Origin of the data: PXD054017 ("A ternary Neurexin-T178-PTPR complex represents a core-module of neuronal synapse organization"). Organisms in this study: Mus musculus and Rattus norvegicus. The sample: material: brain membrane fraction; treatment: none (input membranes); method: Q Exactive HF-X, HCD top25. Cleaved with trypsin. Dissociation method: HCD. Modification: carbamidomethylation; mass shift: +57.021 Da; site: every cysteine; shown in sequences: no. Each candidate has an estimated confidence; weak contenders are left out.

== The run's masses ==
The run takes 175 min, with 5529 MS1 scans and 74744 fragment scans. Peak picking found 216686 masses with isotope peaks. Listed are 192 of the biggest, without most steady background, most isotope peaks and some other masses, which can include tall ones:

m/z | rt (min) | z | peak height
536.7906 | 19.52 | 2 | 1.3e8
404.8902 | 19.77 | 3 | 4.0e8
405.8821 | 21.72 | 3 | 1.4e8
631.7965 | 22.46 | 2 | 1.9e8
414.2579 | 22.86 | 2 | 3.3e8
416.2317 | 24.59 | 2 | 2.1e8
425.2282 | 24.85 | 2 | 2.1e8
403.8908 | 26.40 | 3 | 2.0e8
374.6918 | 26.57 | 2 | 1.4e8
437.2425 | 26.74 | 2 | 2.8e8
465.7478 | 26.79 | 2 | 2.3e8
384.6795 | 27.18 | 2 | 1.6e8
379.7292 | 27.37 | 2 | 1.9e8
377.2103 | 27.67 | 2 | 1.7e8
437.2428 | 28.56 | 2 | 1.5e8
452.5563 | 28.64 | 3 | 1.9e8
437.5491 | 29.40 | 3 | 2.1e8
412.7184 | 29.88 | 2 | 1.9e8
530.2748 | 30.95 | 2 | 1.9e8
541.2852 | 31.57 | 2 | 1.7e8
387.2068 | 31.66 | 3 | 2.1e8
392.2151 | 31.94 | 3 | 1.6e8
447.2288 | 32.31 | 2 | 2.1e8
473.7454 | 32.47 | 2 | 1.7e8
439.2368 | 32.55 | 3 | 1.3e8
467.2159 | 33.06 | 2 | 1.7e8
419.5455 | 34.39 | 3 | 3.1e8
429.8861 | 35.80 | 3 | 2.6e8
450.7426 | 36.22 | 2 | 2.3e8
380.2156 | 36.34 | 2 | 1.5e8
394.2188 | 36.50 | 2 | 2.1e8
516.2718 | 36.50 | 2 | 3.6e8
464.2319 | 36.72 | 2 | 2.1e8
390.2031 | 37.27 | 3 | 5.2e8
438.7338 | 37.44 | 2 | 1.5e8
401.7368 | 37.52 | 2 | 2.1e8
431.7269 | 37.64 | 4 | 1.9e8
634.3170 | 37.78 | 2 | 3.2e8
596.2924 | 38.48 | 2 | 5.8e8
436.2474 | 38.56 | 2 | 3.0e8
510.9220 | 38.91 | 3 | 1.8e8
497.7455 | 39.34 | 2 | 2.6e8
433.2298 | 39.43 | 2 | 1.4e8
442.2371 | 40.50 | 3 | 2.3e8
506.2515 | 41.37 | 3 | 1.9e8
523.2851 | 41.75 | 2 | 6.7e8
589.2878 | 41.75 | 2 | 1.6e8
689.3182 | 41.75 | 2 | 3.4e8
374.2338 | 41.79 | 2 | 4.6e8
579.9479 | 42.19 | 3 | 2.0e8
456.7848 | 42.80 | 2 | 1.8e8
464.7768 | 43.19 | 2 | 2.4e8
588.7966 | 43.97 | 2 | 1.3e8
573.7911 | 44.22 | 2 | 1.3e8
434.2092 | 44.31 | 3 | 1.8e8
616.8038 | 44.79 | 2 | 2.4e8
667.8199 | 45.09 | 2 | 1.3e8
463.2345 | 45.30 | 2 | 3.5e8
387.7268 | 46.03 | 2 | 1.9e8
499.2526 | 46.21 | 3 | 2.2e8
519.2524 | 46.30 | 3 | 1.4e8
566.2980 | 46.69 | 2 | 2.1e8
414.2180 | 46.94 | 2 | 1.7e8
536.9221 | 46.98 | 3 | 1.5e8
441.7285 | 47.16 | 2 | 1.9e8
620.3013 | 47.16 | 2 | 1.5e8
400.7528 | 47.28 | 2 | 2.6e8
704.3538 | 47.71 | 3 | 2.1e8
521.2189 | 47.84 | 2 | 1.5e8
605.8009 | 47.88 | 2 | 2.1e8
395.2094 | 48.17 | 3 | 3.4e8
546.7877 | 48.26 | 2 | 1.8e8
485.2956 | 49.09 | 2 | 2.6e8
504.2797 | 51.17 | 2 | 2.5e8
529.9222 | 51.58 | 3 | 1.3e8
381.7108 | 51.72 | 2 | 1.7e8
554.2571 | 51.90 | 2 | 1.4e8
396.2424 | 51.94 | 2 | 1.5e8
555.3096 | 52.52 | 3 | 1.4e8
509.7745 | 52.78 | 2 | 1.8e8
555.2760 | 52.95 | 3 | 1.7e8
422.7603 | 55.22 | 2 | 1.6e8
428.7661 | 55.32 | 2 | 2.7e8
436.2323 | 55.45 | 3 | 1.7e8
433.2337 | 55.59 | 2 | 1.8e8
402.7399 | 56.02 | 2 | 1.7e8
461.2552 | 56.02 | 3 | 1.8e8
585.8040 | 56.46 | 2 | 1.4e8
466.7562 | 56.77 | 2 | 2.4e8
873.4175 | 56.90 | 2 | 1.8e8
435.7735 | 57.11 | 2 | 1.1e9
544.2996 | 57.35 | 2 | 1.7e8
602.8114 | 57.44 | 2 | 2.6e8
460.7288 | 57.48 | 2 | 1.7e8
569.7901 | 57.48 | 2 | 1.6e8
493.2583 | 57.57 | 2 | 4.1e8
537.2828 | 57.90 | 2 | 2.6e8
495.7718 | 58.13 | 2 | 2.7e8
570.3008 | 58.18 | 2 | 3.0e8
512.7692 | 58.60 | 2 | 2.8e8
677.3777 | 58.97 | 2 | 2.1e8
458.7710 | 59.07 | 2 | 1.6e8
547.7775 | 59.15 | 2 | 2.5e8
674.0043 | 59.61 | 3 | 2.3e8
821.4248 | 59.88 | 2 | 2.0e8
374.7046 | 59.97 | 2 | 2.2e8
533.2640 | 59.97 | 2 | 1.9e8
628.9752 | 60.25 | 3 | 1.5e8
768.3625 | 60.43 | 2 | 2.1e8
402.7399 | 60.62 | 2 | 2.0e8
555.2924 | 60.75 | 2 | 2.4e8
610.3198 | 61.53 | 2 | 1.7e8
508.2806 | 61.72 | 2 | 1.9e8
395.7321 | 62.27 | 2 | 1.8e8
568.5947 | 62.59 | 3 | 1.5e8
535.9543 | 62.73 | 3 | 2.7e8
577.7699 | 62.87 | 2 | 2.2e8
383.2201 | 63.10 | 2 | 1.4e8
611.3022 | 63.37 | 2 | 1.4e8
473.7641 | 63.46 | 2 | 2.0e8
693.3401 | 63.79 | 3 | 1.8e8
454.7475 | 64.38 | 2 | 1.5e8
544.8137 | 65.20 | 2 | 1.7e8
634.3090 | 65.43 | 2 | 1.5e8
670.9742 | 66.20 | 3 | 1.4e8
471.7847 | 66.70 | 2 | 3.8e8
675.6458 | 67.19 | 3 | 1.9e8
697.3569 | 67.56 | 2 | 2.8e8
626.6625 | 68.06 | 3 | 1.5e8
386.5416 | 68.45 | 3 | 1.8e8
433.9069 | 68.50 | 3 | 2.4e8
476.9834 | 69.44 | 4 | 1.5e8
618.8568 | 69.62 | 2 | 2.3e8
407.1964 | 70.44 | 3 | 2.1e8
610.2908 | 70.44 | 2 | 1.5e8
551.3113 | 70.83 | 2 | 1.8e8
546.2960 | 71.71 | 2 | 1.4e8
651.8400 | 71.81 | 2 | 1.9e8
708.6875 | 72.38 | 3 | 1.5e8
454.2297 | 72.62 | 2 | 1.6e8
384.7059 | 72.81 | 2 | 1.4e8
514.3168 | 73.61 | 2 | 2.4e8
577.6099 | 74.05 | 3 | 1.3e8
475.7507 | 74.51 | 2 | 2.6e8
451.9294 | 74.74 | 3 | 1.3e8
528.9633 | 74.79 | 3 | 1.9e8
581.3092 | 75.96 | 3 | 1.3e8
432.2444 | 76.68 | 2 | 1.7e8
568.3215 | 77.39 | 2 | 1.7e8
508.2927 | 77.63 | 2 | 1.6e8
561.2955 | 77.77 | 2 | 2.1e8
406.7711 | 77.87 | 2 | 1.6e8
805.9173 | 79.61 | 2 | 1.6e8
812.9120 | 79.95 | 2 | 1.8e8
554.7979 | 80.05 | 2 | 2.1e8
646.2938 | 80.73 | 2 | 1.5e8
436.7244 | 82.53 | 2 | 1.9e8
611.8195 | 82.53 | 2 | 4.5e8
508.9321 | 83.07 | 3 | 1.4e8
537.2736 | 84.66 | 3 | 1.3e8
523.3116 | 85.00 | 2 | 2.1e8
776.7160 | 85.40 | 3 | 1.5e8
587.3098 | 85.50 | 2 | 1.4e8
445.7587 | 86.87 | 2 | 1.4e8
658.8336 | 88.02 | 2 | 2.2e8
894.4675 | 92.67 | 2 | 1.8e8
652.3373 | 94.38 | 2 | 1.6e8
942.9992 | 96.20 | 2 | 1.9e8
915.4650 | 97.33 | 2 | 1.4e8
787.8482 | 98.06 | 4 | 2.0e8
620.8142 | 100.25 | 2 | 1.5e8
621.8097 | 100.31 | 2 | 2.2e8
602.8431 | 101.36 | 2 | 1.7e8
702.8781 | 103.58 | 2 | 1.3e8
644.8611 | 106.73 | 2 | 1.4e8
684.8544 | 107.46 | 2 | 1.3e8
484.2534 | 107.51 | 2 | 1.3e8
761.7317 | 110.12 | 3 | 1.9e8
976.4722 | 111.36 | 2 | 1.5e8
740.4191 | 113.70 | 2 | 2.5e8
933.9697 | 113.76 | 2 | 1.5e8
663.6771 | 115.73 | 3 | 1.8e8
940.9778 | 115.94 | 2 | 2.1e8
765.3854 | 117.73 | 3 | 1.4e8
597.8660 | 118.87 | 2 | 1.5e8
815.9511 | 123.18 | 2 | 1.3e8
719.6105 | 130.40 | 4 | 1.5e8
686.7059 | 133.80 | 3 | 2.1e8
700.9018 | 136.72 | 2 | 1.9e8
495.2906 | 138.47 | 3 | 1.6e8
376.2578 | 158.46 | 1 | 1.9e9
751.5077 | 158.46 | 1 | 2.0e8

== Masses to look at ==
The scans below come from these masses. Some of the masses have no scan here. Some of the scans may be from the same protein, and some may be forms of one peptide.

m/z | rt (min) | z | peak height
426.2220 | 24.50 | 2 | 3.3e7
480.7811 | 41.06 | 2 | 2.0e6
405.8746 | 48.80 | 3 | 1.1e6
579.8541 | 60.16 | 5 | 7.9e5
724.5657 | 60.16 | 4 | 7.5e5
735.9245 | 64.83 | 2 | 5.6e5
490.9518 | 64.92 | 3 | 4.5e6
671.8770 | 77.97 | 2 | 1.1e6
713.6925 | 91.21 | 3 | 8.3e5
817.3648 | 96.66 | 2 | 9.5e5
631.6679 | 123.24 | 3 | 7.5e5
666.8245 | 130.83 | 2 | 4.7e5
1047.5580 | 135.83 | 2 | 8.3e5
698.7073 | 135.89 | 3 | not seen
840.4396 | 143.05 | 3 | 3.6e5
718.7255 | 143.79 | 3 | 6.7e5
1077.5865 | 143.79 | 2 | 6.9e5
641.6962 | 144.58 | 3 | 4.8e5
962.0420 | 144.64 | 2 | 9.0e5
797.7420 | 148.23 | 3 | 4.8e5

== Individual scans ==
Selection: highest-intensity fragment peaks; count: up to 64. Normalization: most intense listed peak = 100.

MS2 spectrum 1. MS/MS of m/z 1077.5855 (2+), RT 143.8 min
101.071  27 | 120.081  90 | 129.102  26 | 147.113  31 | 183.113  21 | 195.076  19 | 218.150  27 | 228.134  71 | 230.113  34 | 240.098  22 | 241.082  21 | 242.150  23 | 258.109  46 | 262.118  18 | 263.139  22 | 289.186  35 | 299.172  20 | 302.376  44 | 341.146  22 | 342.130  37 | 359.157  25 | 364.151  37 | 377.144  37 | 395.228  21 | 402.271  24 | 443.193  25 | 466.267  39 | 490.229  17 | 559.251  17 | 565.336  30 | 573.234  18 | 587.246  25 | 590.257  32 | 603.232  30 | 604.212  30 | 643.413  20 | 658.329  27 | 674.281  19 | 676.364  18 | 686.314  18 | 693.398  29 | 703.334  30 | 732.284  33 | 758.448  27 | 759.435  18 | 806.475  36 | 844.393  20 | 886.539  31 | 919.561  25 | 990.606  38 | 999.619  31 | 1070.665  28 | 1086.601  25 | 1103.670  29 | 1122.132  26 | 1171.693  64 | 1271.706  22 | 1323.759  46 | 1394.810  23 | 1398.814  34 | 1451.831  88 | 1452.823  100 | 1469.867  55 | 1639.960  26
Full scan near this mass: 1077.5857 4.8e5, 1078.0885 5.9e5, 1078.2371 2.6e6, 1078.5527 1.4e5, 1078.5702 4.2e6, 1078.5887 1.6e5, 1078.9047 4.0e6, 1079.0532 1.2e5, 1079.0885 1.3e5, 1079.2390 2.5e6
Assignment: INFDNVGAGYLALLQVATFK
Match confidence: 99%
Source protein: Sodium channel protein type 8 subunit alpha (Scn8a, Q9WTU3)
Peaks accounted for: 101.07 [Imm-Q] | 120.08 [Imm-F] | 129.10 [y1-H2O] | 147.11 [y1] | 228.13 [b2] | 299.17 [internal-QVA] | 377.14 [internal-NFD] | 395.23 [y3] | 466.27 [y4] | 490.23 [b4] | 565.34 [y5] | 587.25 [b5-NH3] | 676.36 [y6-NH3] | 686.31 [b6-NH3] | 693.40 [y6] | 703.33 [b6] | 806.48 [y7] | 919.56 [y8] | 990.61 [y9] | 1103.67 [y10] | 1323.76 [y12] | 1394.81 [y13] | 1451.83 [y14] | 1452.82 [y14 isotope]

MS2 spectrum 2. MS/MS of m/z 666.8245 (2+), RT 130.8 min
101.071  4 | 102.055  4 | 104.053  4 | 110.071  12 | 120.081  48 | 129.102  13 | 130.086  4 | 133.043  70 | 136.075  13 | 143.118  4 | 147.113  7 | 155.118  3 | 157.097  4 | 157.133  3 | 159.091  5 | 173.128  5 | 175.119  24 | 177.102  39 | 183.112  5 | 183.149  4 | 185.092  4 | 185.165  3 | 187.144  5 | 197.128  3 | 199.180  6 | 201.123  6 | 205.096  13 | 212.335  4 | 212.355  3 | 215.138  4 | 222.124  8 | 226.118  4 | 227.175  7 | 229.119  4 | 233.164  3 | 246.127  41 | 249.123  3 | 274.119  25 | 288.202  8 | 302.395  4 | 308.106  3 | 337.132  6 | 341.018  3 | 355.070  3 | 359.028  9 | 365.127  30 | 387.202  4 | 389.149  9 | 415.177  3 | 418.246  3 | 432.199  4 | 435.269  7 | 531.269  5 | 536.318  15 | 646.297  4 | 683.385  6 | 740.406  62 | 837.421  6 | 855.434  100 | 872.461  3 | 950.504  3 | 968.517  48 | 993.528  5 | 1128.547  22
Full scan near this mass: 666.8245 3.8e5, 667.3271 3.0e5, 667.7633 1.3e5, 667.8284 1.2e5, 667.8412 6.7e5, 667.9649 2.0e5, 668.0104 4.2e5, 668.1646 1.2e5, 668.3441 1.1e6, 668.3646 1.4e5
Assignment: GFCIDGFTFLR
Match confidence: 99%
Source protein: Sodium channel protein type 8 subunit alpha (Scn8a, Q9WTU3)
Peaks accounted for: 120.08 [Imm-F] | 133.04 [Imm-C(cam)] | 175.12 [y1] | 177.10 [a2] | 201.12 [internal-ID-CO] | 205.10 [b2] | 229.12 [internal-ID] | 246.13 [internal-CI-CO] | 249.12 [internal-FT] | 274.12 [internal-CI] | 288.20 [y2] | 308.11 [internal-FC] | 337.13 [a3] | 365.13 [b3] | 389.15 [internal-CID] | 418.25 [y3-NH3] | 435.27 [y3] | 536.32 [y4] | 683.39 [y5] | 740.41 [y6] | 837.42 [y7-H2O] | 855.43 [y7] | 950.50 [y8-H2O] | 968.52 [y8] | 1128.55 [y9]

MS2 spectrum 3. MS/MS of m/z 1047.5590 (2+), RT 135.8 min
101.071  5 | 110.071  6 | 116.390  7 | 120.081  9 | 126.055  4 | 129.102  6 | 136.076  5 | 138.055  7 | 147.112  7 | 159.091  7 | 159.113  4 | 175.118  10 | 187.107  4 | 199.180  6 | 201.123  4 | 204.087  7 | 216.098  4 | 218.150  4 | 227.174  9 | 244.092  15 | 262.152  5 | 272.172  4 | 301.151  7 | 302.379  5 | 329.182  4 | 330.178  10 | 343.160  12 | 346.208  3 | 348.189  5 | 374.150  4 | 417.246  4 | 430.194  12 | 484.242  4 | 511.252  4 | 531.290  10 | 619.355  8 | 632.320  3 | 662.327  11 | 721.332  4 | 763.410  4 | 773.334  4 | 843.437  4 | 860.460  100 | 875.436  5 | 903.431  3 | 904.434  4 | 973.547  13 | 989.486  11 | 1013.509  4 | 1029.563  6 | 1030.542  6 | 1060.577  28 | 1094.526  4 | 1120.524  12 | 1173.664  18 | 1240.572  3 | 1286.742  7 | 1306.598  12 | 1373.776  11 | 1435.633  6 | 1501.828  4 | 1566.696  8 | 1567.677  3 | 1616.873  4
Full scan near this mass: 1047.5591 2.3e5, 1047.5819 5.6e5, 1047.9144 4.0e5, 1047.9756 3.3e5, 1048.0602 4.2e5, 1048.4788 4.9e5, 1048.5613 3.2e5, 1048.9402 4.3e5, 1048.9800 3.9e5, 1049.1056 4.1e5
Assignment: FSIMNQSLLSIPGSPFLSR
Match confidence: 99%
Source protein: Sodium channel protein type 8 subunit alpha (Scn8a, Q9WTU3)
Peaks accounted for: 101.07 [Imm-Q] | 120.08 [Imm-F] | 175.12 [y1] | 199.18 [internal-LL-CO] | 201.12 [internal-SI] | 216.10 [internal-QS] | 227.17 [internal-LL] | 262.15 [y2] | 329.18 [internal-QSL] | 330.18 [b3-H2O] | 348.19 [b3] | 374.15 [internal-MNQ] | 619.36 [y5] | 721.33 [b6] | 763.41 [y7] | 843.44 [y8-NH3] | 860.46 [y8] | 903.43 [b8-H2O] | 904.43 [b8-H2O isotope] | 973.55 [y9] | 1060.58 [y10] | 1173.66 [y11] | 1286.74 [y12] | 1373.78 [y13] | 1501.83 [y14]
Further peaks fit a co-eluting peptide: SVNEVMEWMNNVMNAQAK/2 at m/z 1047.98, with 147.11 [y1] | 187.11 [b2] | 218.15 [y2] | 301.15 [b3] | 346.21 [y3] | 417.25 [y4] | 430.19 [b4] | 531.29 [y5] | 662.33 [y6] | 875.44 [y8] | 989.49 [y9] | 1120.52 [y10] | 1306.60 [y11] | 1435.63 [y12] | 1566.70 [y13]

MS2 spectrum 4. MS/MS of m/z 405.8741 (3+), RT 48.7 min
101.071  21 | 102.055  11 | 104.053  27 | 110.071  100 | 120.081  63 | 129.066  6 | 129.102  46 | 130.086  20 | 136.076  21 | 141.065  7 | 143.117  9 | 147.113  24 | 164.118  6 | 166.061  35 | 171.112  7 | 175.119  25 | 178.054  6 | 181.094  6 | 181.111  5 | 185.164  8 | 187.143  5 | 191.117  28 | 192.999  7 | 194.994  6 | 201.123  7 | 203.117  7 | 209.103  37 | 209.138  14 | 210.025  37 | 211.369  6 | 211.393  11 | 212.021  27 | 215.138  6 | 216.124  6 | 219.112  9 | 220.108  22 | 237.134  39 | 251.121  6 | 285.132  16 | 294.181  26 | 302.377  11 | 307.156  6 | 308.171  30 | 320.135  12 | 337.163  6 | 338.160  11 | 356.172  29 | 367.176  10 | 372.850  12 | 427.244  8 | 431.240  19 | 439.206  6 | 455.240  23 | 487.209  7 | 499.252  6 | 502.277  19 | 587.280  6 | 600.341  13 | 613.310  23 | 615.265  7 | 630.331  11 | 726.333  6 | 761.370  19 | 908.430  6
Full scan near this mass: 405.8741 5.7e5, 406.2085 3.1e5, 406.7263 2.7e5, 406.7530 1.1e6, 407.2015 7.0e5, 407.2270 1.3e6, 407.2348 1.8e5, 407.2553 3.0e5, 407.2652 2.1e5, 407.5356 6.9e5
Assignment: VHAFMQAHFK
Match confidence: 99%
Source protein: Sodium channel protein type 8 subunit alpha (Scn8a, Q9WTU3)
Peaks accounted for: 101.07 [Imm-Q] | 104.05 [Imm-M] | 110.07 [Imm-H] | 120.08 [Imm-F] | 129.10 [y1-H2O] | 130.09 [y1-NH3] | 147.11 [y1] | 181.11 [internal-HA-CO] | 191.12 [internal-AF-CO] | 209.10 [internal-HA] | 209.14 [a2] | 216.12 [y3++] | 219.11 [internal-AF] | 237.13 [b2] | 285.13 [internal-HF] | 294.18 [y2] | 307.16 [y5-NH3++] | 308.17 [b3] | 337.16 [internal-QAH] | 356.17 [internal-HAF] | 372.85 [y9+++] | 427.24 [a4] | 431.24 [y3] | 455.24 [b4] | 487.21 [internal-HAFM] | 502.28 [y4] | 613.31 [y5-NH3] | 630.33 [y5] | 761.37 [y6]

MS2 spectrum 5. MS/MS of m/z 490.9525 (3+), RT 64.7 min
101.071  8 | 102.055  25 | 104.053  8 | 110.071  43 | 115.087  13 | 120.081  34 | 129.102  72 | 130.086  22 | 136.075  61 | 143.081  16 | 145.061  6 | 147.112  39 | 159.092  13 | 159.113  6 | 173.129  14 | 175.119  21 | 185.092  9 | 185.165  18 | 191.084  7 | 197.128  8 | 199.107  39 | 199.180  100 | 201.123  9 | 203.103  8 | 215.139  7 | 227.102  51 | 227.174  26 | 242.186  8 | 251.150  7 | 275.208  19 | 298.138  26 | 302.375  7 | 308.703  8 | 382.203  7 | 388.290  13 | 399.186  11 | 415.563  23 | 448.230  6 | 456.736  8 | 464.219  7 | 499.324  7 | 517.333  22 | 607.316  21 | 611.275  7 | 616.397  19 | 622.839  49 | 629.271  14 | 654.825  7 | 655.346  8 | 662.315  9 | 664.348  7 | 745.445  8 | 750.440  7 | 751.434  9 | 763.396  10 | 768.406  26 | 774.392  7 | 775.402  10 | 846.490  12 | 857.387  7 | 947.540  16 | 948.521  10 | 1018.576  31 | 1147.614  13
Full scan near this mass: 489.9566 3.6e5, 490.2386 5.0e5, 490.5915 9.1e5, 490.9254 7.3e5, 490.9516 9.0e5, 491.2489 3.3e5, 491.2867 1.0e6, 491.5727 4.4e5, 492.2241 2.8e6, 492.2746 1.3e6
Assignment: LLPEATTEVEIKK
Match confidence: 99%
Source protein: Sodium channel protein type 8 subunit alpha (Scn8a, Q9WTU3)
Peaks accounted for: 102.06 [Imm-E] | 129.10 [y1-H2O] | 130.09 [y1-NH3] | 147.11 [y1] | 199.18 [a2] | 227.17 [b2] | 275.21 [y2] | 298.14 [internal-PEA] | 308.70 [y5++] | 388.29 [y3] | 399.19 [internal-PEAT] | 415.56 [y11+++] | 499.32 [y4-H2O] | 517.33 [y4] | 616.40 [y5] | 622.84 [y11++] | 629.27 [internal-PEATTE] | 745.45 [y6] | 846.49 [y7] | 947.54 [y8] | 1018.58 [y9] | 1147.61 [y10]

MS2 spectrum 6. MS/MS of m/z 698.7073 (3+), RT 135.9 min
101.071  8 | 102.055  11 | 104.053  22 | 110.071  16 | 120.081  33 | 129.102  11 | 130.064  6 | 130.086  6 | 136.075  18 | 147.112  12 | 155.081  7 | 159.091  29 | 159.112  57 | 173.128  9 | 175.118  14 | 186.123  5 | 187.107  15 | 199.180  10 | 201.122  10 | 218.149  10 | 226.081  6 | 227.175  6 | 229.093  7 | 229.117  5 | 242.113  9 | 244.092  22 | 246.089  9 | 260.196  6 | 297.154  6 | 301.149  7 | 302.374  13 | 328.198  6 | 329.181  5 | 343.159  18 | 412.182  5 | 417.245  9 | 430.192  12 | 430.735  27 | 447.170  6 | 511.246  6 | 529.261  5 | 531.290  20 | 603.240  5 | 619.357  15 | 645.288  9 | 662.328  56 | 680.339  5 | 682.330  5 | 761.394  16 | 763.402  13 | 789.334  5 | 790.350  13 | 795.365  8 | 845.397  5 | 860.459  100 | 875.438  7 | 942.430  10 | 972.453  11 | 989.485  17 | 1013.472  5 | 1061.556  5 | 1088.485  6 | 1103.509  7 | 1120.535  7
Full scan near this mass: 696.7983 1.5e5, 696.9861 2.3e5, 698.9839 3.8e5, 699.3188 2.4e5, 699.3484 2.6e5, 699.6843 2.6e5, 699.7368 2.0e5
The same neutral mass as scan 3, in a different charge state and at about the same time. Shared peaks include scan 3's y1, y5, y7 and y8.
Assignment: FSIMNQSLLSIPGSPFLSR
Match confidence: 60%
Alternative assignments: anything else (40%)
Source protein: Sodium channel protein type 8 subunit alpha (Scn8a, Q9WTU3), if the peptide is right
Peaks accounted for: 101.07 [Imm-Q] | 104.05 [Imm-M] | 120.08 [Imm-F] | 175.12 [y1] | 242.11 [internal-PGS] | 329.18 [internal-QSL] | 430.74 [y8++] | 619.36 [y5] | 763.40 [y7] | 790.35 [b7-H2O] | 860.46 [y8]
Further peaks fit a co-eluting peptide: SVNEVMEWMNNVMNAQAK/3 at m/z 698.99, with 147.11 [y1] | 187.11 [b2] | 218.15 [y2] | 301.15 [b3] | 417.25 [y4] | 430.19 [b4] | 529.26 [b5] | 531.29 [y5] | 662.33 [y6] | 761.39 [y7] | 789.33 [b7] | 875.44 [y8] | 989.49 [y9] | 1120.54 [y10]

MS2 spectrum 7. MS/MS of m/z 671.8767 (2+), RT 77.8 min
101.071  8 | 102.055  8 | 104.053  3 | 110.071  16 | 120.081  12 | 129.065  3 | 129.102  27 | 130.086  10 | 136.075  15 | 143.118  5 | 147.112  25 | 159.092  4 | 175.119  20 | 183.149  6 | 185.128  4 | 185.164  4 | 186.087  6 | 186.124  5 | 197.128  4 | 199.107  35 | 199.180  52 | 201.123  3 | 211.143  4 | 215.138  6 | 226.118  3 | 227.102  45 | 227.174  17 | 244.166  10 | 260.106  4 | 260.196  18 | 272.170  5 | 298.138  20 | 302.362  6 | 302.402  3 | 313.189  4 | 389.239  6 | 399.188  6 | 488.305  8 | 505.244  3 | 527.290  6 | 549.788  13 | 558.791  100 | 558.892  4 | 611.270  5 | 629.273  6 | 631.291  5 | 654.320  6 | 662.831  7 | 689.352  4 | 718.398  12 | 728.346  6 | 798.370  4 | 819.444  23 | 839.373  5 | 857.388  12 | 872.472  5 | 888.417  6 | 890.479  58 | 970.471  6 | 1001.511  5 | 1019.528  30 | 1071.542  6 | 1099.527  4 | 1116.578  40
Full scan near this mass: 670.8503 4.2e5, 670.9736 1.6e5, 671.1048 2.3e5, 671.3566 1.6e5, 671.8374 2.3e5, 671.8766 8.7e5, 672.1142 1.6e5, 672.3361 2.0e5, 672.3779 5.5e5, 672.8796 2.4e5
Against scan 5, this peptide measures about 128.10 Da lighter. The peaks in common include scan 5's b2 and y1. Shifted by that mass: scan 5's y3 to 260.20 (y2 here), y4 to 389.24 (y3 here), y5 to 488.31 (y4 here), y7 to 718.40 (y6 here), y8 to 819.44 (y7 here).
Assignment: LLPEATTEVEIK
Match confidence: 99%
Source protein: Sodium channel protein type 8 subunit alpha (Scn8a, Q9WTU3)
Peaks accounted for: 102.06 [Imm-E] | 129.10 [y1-H2O] | 130.09 [y1-NH3] | 147.11 [y1] | 183.15 [internal-LP-CO] | 199.11 [internal-PE-CO] | 199.18 [a2] | 211.14 [internal-LP] | 227.10 [internal-PE] | 227.17 [b2] | 260.20 [y2] | 298.14 [internal-PEA] | 389.24 [y3] | 399.19 [internal-PEAT] | 488.31 [y4] | 549.79 [y10-H2O++] | 558.79 [y10++] | 629.27 [internal-PEATTE] | 718.40 [y6] | 819.44 [y7] | 872.47 [y8-H2O] | 890.48 [y8] | 1001.51 [y9-H2O] | 1019.53 [y9] | 1116.58 [y10]

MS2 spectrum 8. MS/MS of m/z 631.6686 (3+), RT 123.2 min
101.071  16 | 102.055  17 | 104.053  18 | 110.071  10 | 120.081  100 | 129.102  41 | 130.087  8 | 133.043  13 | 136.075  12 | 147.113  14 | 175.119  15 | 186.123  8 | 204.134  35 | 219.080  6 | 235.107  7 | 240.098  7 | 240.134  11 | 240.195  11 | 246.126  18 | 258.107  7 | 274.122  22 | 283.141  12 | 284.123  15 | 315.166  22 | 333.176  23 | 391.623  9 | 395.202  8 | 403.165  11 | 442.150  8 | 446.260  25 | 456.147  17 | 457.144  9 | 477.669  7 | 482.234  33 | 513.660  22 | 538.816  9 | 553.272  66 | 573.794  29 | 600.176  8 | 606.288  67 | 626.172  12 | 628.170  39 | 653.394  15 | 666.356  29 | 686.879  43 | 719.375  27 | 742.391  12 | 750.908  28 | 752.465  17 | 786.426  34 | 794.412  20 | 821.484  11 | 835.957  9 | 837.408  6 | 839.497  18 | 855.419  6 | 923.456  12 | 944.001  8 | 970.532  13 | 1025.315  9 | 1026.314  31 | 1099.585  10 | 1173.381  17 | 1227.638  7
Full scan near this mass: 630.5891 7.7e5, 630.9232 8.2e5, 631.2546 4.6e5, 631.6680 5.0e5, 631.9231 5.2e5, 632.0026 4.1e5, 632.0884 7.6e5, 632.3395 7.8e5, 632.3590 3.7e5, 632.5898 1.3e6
Assignment: KGPGSLLVSMEQLASYGR
Match confidence: 99%
Source protein: Sodium channel protein type 8 subunit alpha (Scn8a, Q9WTU3)
Peaks accounted for: 101.07 [Imm-Q] | 102.06 [Imm-E] | 104.05 [Imm-M] | 136.08 [Imm-Y] | 175.12 [y1] | 186.12 [b2] | 395.20 [y3] | 482.23 [y4] | 553.27 [y5] | 653.39 [b7] | 666.36 [y6] | 752.47 [b8] | 794.41 [y7] | 821.48 [b9-H2O] | 839.50 [b9] | 923.46 [y8] | 970.53 [b10] | 1099.59 [b11] | 1227.64 [b12]

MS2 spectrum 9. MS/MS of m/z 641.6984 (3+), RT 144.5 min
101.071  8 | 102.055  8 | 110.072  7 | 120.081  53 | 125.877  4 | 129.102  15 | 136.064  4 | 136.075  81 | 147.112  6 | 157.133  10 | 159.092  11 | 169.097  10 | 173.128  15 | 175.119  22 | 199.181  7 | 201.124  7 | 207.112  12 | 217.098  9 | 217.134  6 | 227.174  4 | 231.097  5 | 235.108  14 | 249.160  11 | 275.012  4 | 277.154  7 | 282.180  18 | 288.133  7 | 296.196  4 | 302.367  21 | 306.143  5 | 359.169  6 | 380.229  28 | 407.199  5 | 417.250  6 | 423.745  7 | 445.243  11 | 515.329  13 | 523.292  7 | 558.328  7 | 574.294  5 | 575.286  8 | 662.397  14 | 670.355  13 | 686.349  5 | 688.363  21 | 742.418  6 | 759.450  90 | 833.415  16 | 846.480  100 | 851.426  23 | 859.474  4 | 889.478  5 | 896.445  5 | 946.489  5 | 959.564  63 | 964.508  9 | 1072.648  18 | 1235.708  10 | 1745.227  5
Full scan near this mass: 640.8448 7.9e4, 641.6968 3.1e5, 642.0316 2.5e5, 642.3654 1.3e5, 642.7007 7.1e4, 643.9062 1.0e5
Assignment: FSATPALYILSPFNLIR
Match confidence: 99%
Source protein: Sodium channel protein type 8 subunit alpha (Scn8a, Q9WTU3)
Peaks accounted for: 120.08 [Imm-F] | 136.08 [Imm-Y] | 169.10 [internal-PA] | 173.13 [internal-LS-CO] | 175.12 [y1] | 199.18 [internal-IL-CO] | 201.12 [internal-LS] | 207.11 [a2] | 217.10 [b2-H2O] | 227.17 [internal-IL] | 235.11 [b2] | 249.16 [internal-LY-CO] | 277.15 [internal-LY] | 282.18 [internal-PAL] | 288.13 [b3-H2O] | 306.14 [b3] | 359.17 [internal-PFN] | 380.23 [y6++] | 423.75 [y7++] | 445.24 [internal-PALY] | 515.33 [y4] | 558.33 [internal-PALYI] | 575.29 [b6] | 662.40 [y5] | 670.36 [b7-H2O] | 688.36 [b7] | 742.42 [y6-NH3] | 759.45 [y6] | 833.42 [b8-H2O] | 846.48 [y7] | 851.43 [b8] | 946.49 [b9-H2O] | 959.56 [y8] | 964.51 [b9] | 1072.65 [y9] | 1235.71 [y10]

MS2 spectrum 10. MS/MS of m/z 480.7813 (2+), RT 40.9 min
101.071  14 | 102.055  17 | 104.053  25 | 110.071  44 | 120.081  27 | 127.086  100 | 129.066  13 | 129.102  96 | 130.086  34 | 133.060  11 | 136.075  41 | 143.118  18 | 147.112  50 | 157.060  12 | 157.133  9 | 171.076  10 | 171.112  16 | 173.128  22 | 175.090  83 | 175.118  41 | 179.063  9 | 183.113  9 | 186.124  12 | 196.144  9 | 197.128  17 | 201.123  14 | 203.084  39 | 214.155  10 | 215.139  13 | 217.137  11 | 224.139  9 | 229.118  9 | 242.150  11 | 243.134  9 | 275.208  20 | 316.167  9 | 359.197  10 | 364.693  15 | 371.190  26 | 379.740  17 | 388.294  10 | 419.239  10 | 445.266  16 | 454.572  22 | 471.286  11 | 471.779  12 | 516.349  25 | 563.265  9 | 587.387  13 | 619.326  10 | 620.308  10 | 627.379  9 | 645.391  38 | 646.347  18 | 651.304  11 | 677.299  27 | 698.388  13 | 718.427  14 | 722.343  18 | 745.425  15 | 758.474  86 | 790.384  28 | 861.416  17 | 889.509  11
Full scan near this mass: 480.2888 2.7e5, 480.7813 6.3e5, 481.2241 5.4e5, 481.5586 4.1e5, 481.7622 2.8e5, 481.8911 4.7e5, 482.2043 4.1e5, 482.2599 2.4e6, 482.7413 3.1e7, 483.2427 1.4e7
Assignment: AMLEQLKK
Match confidence: 99%
Source protein: Sodium channel protein type 8 subunit alpha (Scn8a, Q9WTU3)
Peaks accounted for: 101.07 [Imm-Q] | 102.06 [Imm-E] | 104.05 [Imm-M] | 129.10 [y1-H2O] | 130.09 [y1-NH3] | 147.11 [y1] | 175.09 [a2] | 203.08 [b2] | 275.21 [y2] | 316.17 [b3] | 371.19 [internal-LEQ] | 379.74 [y6++] | 388.29 [y3] | 471.78 [p-H2O++] | 516.35 [y4] | 627.38 [y5-H2O] | 645.39 [y5] | 758.47 [y6] | 889.51 [y7]

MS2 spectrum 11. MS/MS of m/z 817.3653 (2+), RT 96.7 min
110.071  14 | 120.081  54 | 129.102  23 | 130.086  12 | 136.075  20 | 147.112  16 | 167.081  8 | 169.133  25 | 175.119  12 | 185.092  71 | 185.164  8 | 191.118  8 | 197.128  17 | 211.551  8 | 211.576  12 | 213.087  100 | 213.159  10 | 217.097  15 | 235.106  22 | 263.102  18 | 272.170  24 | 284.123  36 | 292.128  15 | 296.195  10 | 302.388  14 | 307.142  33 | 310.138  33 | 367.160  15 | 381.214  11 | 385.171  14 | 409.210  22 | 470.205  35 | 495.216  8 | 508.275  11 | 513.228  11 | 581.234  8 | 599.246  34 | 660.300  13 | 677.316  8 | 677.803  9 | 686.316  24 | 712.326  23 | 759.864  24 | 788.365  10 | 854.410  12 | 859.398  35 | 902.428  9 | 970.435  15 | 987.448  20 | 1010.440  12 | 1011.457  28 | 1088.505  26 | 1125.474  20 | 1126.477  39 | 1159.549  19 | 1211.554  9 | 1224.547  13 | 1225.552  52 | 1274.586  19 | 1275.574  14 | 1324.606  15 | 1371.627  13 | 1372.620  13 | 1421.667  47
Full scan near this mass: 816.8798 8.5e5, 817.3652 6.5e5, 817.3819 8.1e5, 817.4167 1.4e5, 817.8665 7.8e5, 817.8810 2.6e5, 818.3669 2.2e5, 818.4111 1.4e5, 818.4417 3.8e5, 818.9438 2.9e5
Assignment: FDPDATQFIEYCK
Match confidence: 99%
Source protein: Sodium channel protein type 8 subunit alpha (Scn8a, Q9WTU3)
Peaks accounted for: 120.08 [Imm-F] | 129.10 [y1-H2O] | 130.09 [y1-NH3] | 136.08 [Imm-Y] | 147.11 [y1] | 235.11 [a2] | 263.10 [b2] | 284.12 [internal-PDA] | 307.14 [y2] | 385.17 [internal-PDAT] | 470.21 [y3] | 513.23 [internal-PDATQ] | 581.23 [y4-H2O] | 599.25 [y4] | 660.30 [internal-PDATQF] | 677.32 [y11-H2O++] | 677.80 [y11-NH3++] | 686.32 [y11++] | 712.33 [y5] | 859.40 [y6] | 970.44 [y7-NH3] | 987.45 [y7] | 1088.51 [y8] | 1159.55 [y9] | 1371.63 [y11] | 1372.62 [y11 isotope]
Further peaks fit a co-eluting peptide: DPPVVDCTCFGLPR/2 at m/z 816.88, with 175.12 [y1] | 213.09 [b2] | 272.17 [y2] | 310.14 [b3] | 409.21 [b4] | 508.28 [b5] | 1010.44 [y8] | 1125.47 [y9] | 1224.55 [y10]

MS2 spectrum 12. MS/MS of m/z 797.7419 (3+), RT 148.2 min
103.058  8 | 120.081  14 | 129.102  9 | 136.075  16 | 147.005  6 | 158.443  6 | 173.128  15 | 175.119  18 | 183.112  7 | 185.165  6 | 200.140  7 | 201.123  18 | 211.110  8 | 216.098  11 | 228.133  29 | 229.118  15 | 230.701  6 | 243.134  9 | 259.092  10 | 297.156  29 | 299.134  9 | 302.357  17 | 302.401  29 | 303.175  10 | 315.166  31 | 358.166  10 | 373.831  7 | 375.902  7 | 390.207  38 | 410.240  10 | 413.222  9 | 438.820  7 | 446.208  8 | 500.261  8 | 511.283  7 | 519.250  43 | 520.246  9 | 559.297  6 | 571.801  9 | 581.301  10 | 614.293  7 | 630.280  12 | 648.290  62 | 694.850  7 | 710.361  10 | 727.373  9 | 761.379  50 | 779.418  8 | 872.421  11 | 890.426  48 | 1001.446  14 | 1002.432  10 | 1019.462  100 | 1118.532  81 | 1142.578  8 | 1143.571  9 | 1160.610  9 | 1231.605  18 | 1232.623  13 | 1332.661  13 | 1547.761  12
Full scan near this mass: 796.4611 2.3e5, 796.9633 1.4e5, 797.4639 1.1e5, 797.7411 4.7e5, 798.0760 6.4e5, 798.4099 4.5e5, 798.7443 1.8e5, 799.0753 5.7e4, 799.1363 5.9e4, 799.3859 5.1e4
Assignment: INSIMSVVTNTLVEELEESQR
Match confidence: 99%
Source protein: Sodium channel protein type 8 subunit alpha (Scn8a, Q9WTU3)
Peaks accounted for: 173.13 [internal-SI-CO] | 175.12 [y1] | 183.11 [internal-SI-H2O] | 200.14 [a2] | 201.12 [internal-SI] | 211.11 [b2-NH3] | 216.10 [internal-TN] | 228.13 [b2] | 229.12 [internal-VE] | 243.13 [internal-EL] | 259.09 [internal-EE] | 297.16 [b3-H2O] | 303.18 [y2] | 315.17 [b3] | 358.17 [internal-VEE] | 390.21 [y3] | 410.24 [b4-H2O] | 446.21 [internal-NSIM] | 519.25 [y4] | 520.25 [y4 isotope] | 559.30 [b5] | 630.28 [y5-H2O] | 648.29 [y5] | 727.37 [b7-H2O] | 761.38 [y6] | 872.42 [y7-H2O] | 890.43 [y7] | 1001.45 [y8-H2O] | 1002.43 [y8-NH3] | 1019.46 [y8] | 1118.53 [y9] | 1142.58 [b11-H2O] | 1143.57 [b11-NH3] | 1160.61 [b11] | 1231.61 [y10] | 1232.62 [y10 isotope] | 1332.66 [y11] | 1547.76 [y13]

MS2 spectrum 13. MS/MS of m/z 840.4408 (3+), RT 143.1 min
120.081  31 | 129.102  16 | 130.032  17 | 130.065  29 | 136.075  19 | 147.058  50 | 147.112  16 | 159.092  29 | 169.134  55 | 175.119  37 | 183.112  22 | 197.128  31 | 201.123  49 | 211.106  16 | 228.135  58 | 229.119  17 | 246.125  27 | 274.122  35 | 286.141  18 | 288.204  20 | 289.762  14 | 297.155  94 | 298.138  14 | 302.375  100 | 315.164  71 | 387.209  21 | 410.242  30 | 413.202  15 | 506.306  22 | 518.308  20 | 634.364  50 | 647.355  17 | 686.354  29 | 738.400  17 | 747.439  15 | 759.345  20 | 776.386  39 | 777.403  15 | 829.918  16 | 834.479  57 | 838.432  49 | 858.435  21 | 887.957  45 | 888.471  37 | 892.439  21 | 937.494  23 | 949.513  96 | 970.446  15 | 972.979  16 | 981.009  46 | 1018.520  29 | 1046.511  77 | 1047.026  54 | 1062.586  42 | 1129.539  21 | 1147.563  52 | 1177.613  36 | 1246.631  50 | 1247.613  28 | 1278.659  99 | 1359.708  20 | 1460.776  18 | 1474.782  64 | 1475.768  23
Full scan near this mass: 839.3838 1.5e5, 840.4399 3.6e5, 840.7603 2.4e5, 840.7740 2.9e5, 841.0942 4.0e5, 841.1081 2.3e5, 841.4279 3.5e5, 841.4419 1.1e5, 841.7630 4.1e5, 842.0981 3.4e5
Against scan 12, the neutral mass is about 128.10 Da heavier. Recurring here: that scan's b2 and b3. Shifted by that mass: scan 12's y3 to 518.31 (y4 here), y4 to 647.36 (y5 here), y5 to 776.39 (y6 here), y7 to 1018.52 (y8 here), y8 to 1147.56 (y9 here).
Assignment: INSIMSVVTNTLVEELEESQRK
Match confidence: 99%
Source protein: Sodium channel protein type 8 subunit alpha (Scn8a, Q9WTU3)
Peaks accounted for: 129.10 [y1-H2O] | 147.11 [y1] | 211.11 [b2-NH3] | 228.14 [b2] | 297.16 [b3-H2O] | 298.14 [b3-NH3] | 315.16 [b3] | 410.24 [b4-H2O] | 518.31 [y4] | 647.36 [y5] | 759.35 [y6-NH3] | 776.39 [y6] | 777.40 [y6 isotope] | 829.92 [y14-NH3++] | 838.43 [y14++] | 887.96 [y15++] | 888.47 [y15++ isotope] | 937.49 [y16++] | 981.01 [y17++] | 1018.52 [y8] | 1046.51 [y18++] | 1047.03 [y18++ isotope] | 1129.54 [y9-H2O] | 1147.56 [y9] | 1246.63 [y10] | 1359.71 [y11] | 1460.78 [y12]

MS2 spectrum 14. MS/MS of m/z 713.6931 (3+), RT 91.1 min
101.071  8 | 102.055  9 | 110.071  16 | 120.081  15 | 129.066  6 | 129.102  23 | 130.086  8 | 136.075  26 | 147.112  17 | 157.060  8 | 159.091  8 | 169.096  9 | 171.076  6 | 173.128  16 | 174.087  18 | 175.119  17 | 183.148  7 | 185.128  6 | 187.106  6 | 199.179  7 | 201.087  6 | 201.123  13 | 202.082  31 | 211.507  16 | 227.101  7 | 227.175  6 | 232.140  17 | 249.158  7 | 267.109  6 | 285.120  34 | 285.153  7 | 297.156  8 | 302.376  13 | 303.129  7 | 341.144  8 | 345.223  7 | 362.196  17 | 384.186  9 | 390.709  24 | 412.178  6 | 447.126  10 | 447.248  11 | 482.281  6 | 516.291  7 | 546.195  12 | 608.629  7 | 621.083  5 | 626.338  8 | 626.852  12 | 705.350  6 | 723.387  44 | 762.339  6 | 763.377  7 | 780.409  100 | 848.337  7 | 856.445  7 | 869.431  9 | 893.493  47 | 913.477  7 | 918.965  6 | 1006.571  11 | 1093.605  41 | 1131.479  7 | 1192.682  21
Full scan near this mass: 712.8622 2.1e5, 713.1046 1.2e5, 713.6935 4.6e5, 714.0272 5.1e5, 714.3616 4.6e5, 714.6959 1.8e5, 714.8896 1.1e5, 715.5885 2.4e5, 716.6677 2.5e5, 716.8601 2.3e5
Assignment: NSTVDCNGVVSLIGPGSHIGR
Match confidence: 99%
Source protein: Sodium channel protein type 8 subunit alpha (Scn8a, Q9WTU3)
Peaks accounted for: 110.07 [Imm-H] | 169.10 [internal-VS-H2O] | 173.13 [internal-TV-CO] | 174.09 [a2] | 175.12 [y1] | 187.11 [internal-VS] | 199.18 [internal-LI-CO] | 201.12 [internal-TV] | 202.08 [b2] | 227.18 [internal-LI] | 232.14 [y2] | 285.12 [b3-H2O] | 303.13 [b3] | 345.22 [y3] | 362.20 [y7++] | 384.19 [b4-H2O] | 390.71 [y8++] | 447.13 [internal-DCNG] | 447.25 [y9++] | 482.28 [y4] | 626.34 [y6] | 723.39 [y7] | 763.38 [y8-NH3] | 780.41 [y8] | 869.43 [y17++] | 893.49 [y9] | 918.97 [y18++] | 1006.57 [y10] | 1093.61 [y11] | 1192.68 [y12]

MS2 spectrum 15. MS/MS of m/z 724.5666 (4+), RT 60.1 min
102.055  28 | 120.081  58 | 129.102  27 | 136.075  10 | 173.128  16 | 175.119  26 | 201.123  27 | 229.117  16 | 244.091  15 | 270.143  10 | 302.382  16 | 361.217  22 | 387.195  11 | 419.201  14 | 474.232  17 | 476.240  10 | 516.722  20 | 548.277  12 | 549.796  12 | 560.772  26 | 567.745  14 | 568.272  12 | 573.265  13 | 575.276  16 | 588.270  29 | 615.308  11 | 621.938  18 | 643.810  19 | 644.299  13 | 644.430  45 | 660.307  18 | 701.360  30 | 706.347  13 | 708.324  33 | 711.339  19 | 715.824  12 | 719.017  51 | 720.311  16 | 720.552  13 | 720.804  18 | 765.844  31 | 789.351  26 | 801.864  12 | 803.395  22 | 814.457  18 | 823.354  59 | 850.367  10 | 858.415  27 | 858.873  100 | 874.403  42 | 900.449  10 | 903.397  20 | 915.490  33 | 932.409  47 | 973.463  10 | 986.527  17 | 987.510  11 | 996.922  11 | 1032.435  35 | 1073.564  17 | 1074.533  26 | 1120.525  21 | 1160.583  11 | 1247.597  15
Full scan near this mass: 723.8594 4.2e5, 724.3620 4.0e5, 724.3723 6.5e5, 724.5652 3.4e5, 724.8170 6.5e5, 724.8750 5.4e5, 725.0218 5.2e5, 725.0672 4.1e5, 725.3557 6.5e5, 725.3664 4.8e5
Assignment: FRDPGSENEFADDEHSTVEESEGRR
Match confidence: 99%
Source protein: Sodium channel protein type 8 subunit alpha (Scn8a, Q9WTU3)
Peaks accounted for: 102.06 [Imm-E] | 120.08 [Imm-F] | 175.12 [y1] | 229.12 [internal-VE] | 244.09 [internal-EN] | 419.20 [b3] | 516.72 [b9++] | 573.27 [b5] | 575.28 [y10++] | 621.94 [y16+++] | 643.81 [y11++] | 660.31 [b6] | 708.32 [y12++] | 720.31 [p-NH3++++] | 720.55 [p-NH3++++ isotope] | 720.80 [p-NH3++++ 2nd isotope] | 765.84 [y13++] | 789.35 [b7] | 823.35 [y14++] | 850.37 [y15-NH3++] | 858.87 [y15++] | 903.40 [b8] | 932.41 [y16++] | 996.92 [y17++] | 1032.44 [b9]
Further peaks fit a co-eluting peptide: LSSSSATLLNSPDR/2 at m/z 724.37, with 201.12 [b2] | 387.20 [y3] | 474.23 [y4] | 588.27 [y5] | 701.36 [y6] | 915.49 [y8] | 986.53 [y9] | 1073.56 [y10] | 1160.58 [y11]

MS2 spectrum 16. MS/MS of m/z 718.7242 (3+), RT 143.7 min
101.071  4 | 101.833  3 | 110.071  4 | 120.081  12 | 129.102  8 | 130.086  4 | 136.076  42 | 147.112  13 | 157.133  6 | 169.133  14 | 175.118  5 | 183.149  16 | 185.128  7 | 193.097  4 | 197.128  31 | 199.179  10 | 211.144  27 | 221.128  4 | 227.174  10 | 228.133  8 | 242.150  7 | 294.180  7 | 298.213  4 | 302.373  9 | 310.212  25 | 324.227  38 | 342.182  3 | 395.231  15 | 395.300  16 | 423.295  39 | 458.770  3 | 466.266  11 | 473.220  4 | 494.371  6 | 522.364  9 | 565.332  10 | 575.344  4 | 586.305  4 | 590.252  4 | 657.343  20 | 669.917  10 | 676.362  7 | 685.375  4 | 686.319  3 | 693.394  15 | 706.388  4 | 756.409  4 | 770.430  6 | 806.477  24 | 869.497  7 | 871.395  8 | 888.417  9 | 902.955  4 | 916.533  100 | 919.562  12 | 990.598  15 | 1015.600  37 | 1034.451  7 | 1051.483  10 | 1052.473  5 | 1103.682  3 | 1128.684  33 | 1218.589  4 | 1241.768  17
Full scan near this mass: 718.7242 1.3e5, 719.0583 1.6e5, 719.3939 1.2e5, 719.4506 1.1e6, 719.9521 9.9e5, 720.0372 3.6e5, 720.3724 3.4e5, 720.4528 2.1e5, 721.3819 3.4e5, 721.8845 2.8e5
Same neutral mass as scan 1, at another charge and at about the same time. Recurring here: that scan's y3, y4, y5, y6, y7, y8, y9 and y10.
Assignment: INFDNVGAGYLALLQVATFK
Match confidence: 99%
Source protein: Sodium channel protein type 8 subunit alpha (Scn8a, Q9WTU3)
Peaks accounted for: 101.07 [Imm-Q] | 120.08 [Imm-F] | 129.10 [y1-H2O] | 130.09 [y1-NH3] | 136.08 [Imm-Y] | 147.11 [y1] | 228.13 [b2] | 294.18 [y2] | 298.21 [internal-LAL] | 342.18 [internal-NVGA] | 395.23 [y3] | 466.27 [y4] | 565.33 [y5] | 676.36 [y6-NH3] | 686.32 [b6-NH3] | 693.39 [y6] | 806.48 [y7] | 871.40 [b9-NH3] | 888.42 [b9] | 919.56 [y8] | 990.60 [y9] | 1034.45 [b10-NH3] | 1051.48 [b10] | 1052.47 [b10 isotope] | 1103.68 [y10] | 1218.59 [b12-NH3]
Further peaks fit a co-eluting peptide: VPIIVPIMMLAIK/2 at m/z 719.45, with 197.13 [b2] | 310.21 [b3] | 423.30 [b4] | 522.36 [b5] | 706.39 [y6] | 916.53 [y8] | 1015.60 [y9] | 1128.68 [y10] | 1241.77 [y11]

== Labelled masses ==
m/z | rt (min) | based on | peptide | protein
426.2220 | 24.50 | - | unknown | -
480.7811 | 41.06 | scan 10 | AMLEQLKK | Scn8a
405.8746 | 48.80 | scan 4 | VHAFMQAHFK | Scn8a
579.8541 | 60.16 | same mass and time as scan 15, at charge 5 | FRDPGSENEFADDEHSTVEESEGRR | Scn8a
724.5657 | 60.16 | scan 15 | FRDPGSENEFADDEHSTVEESEGRR | Scn8a
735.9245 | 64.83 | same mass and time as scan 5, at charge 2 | LLPEATTEVEIKK | Scn8a
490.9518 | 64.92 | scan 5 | LLPEATTEVEIKK | Scn8a
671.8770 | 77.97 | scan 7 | LLPEATTEVEIK | Scn8a
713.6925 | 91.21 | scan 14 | NSTVDCNGVVSLIGPGSHIGR | Scn8a
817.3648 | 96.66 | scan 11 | FDPDATQFIEYCK | Scn8a
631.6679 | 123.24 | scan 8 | KGPGSLLVSMEQLASYGR | Scn8a
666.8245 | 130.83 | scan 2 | GFCIDGFTFLR | Scn8a
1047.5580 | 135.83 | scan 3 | FSIMNQSLLSIPGSPFLSR | Scn8a
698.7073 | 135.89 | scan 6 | FSIMNQSLLSIPGSPFLSR (uncertain) | Scn8a, if the peptide is right
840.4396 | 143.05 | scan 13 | INSIMSVVTNTLVEELEESQRK | Scn8a
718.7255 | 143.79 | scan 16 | INFDNVGAGYLALLQVATFK | Scn8a
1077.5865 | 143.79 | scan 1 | INFDNVGAGYLALLQVATFK | Scn8a
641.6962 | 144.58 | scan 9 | FSATPALYILSPFNLIR | Scn8a
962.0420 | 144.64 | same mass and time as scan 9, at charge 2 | FSATPALYILSPFNLIR | Scn8a
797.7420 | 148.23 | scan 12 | INSIMSVVTNTLVEELEESQR | Scn8a

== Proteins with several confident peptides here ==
- Scans 1, 2, 3, 4, 5, 7, 8, 9, 10, 11, 12, 13, 14, 15 and 16: 14 peptides of Sodium channel protein type 8 subunit alpha (Scn8a, Q9WTU3). These scans cover residues 106-122, 181-191, 434-441, 540-558, 574-598, 640-691, 695-716, 1013-1022, 1392-1411 and 1793-1805 of its 1978 residues. Scan 6 may belong here too.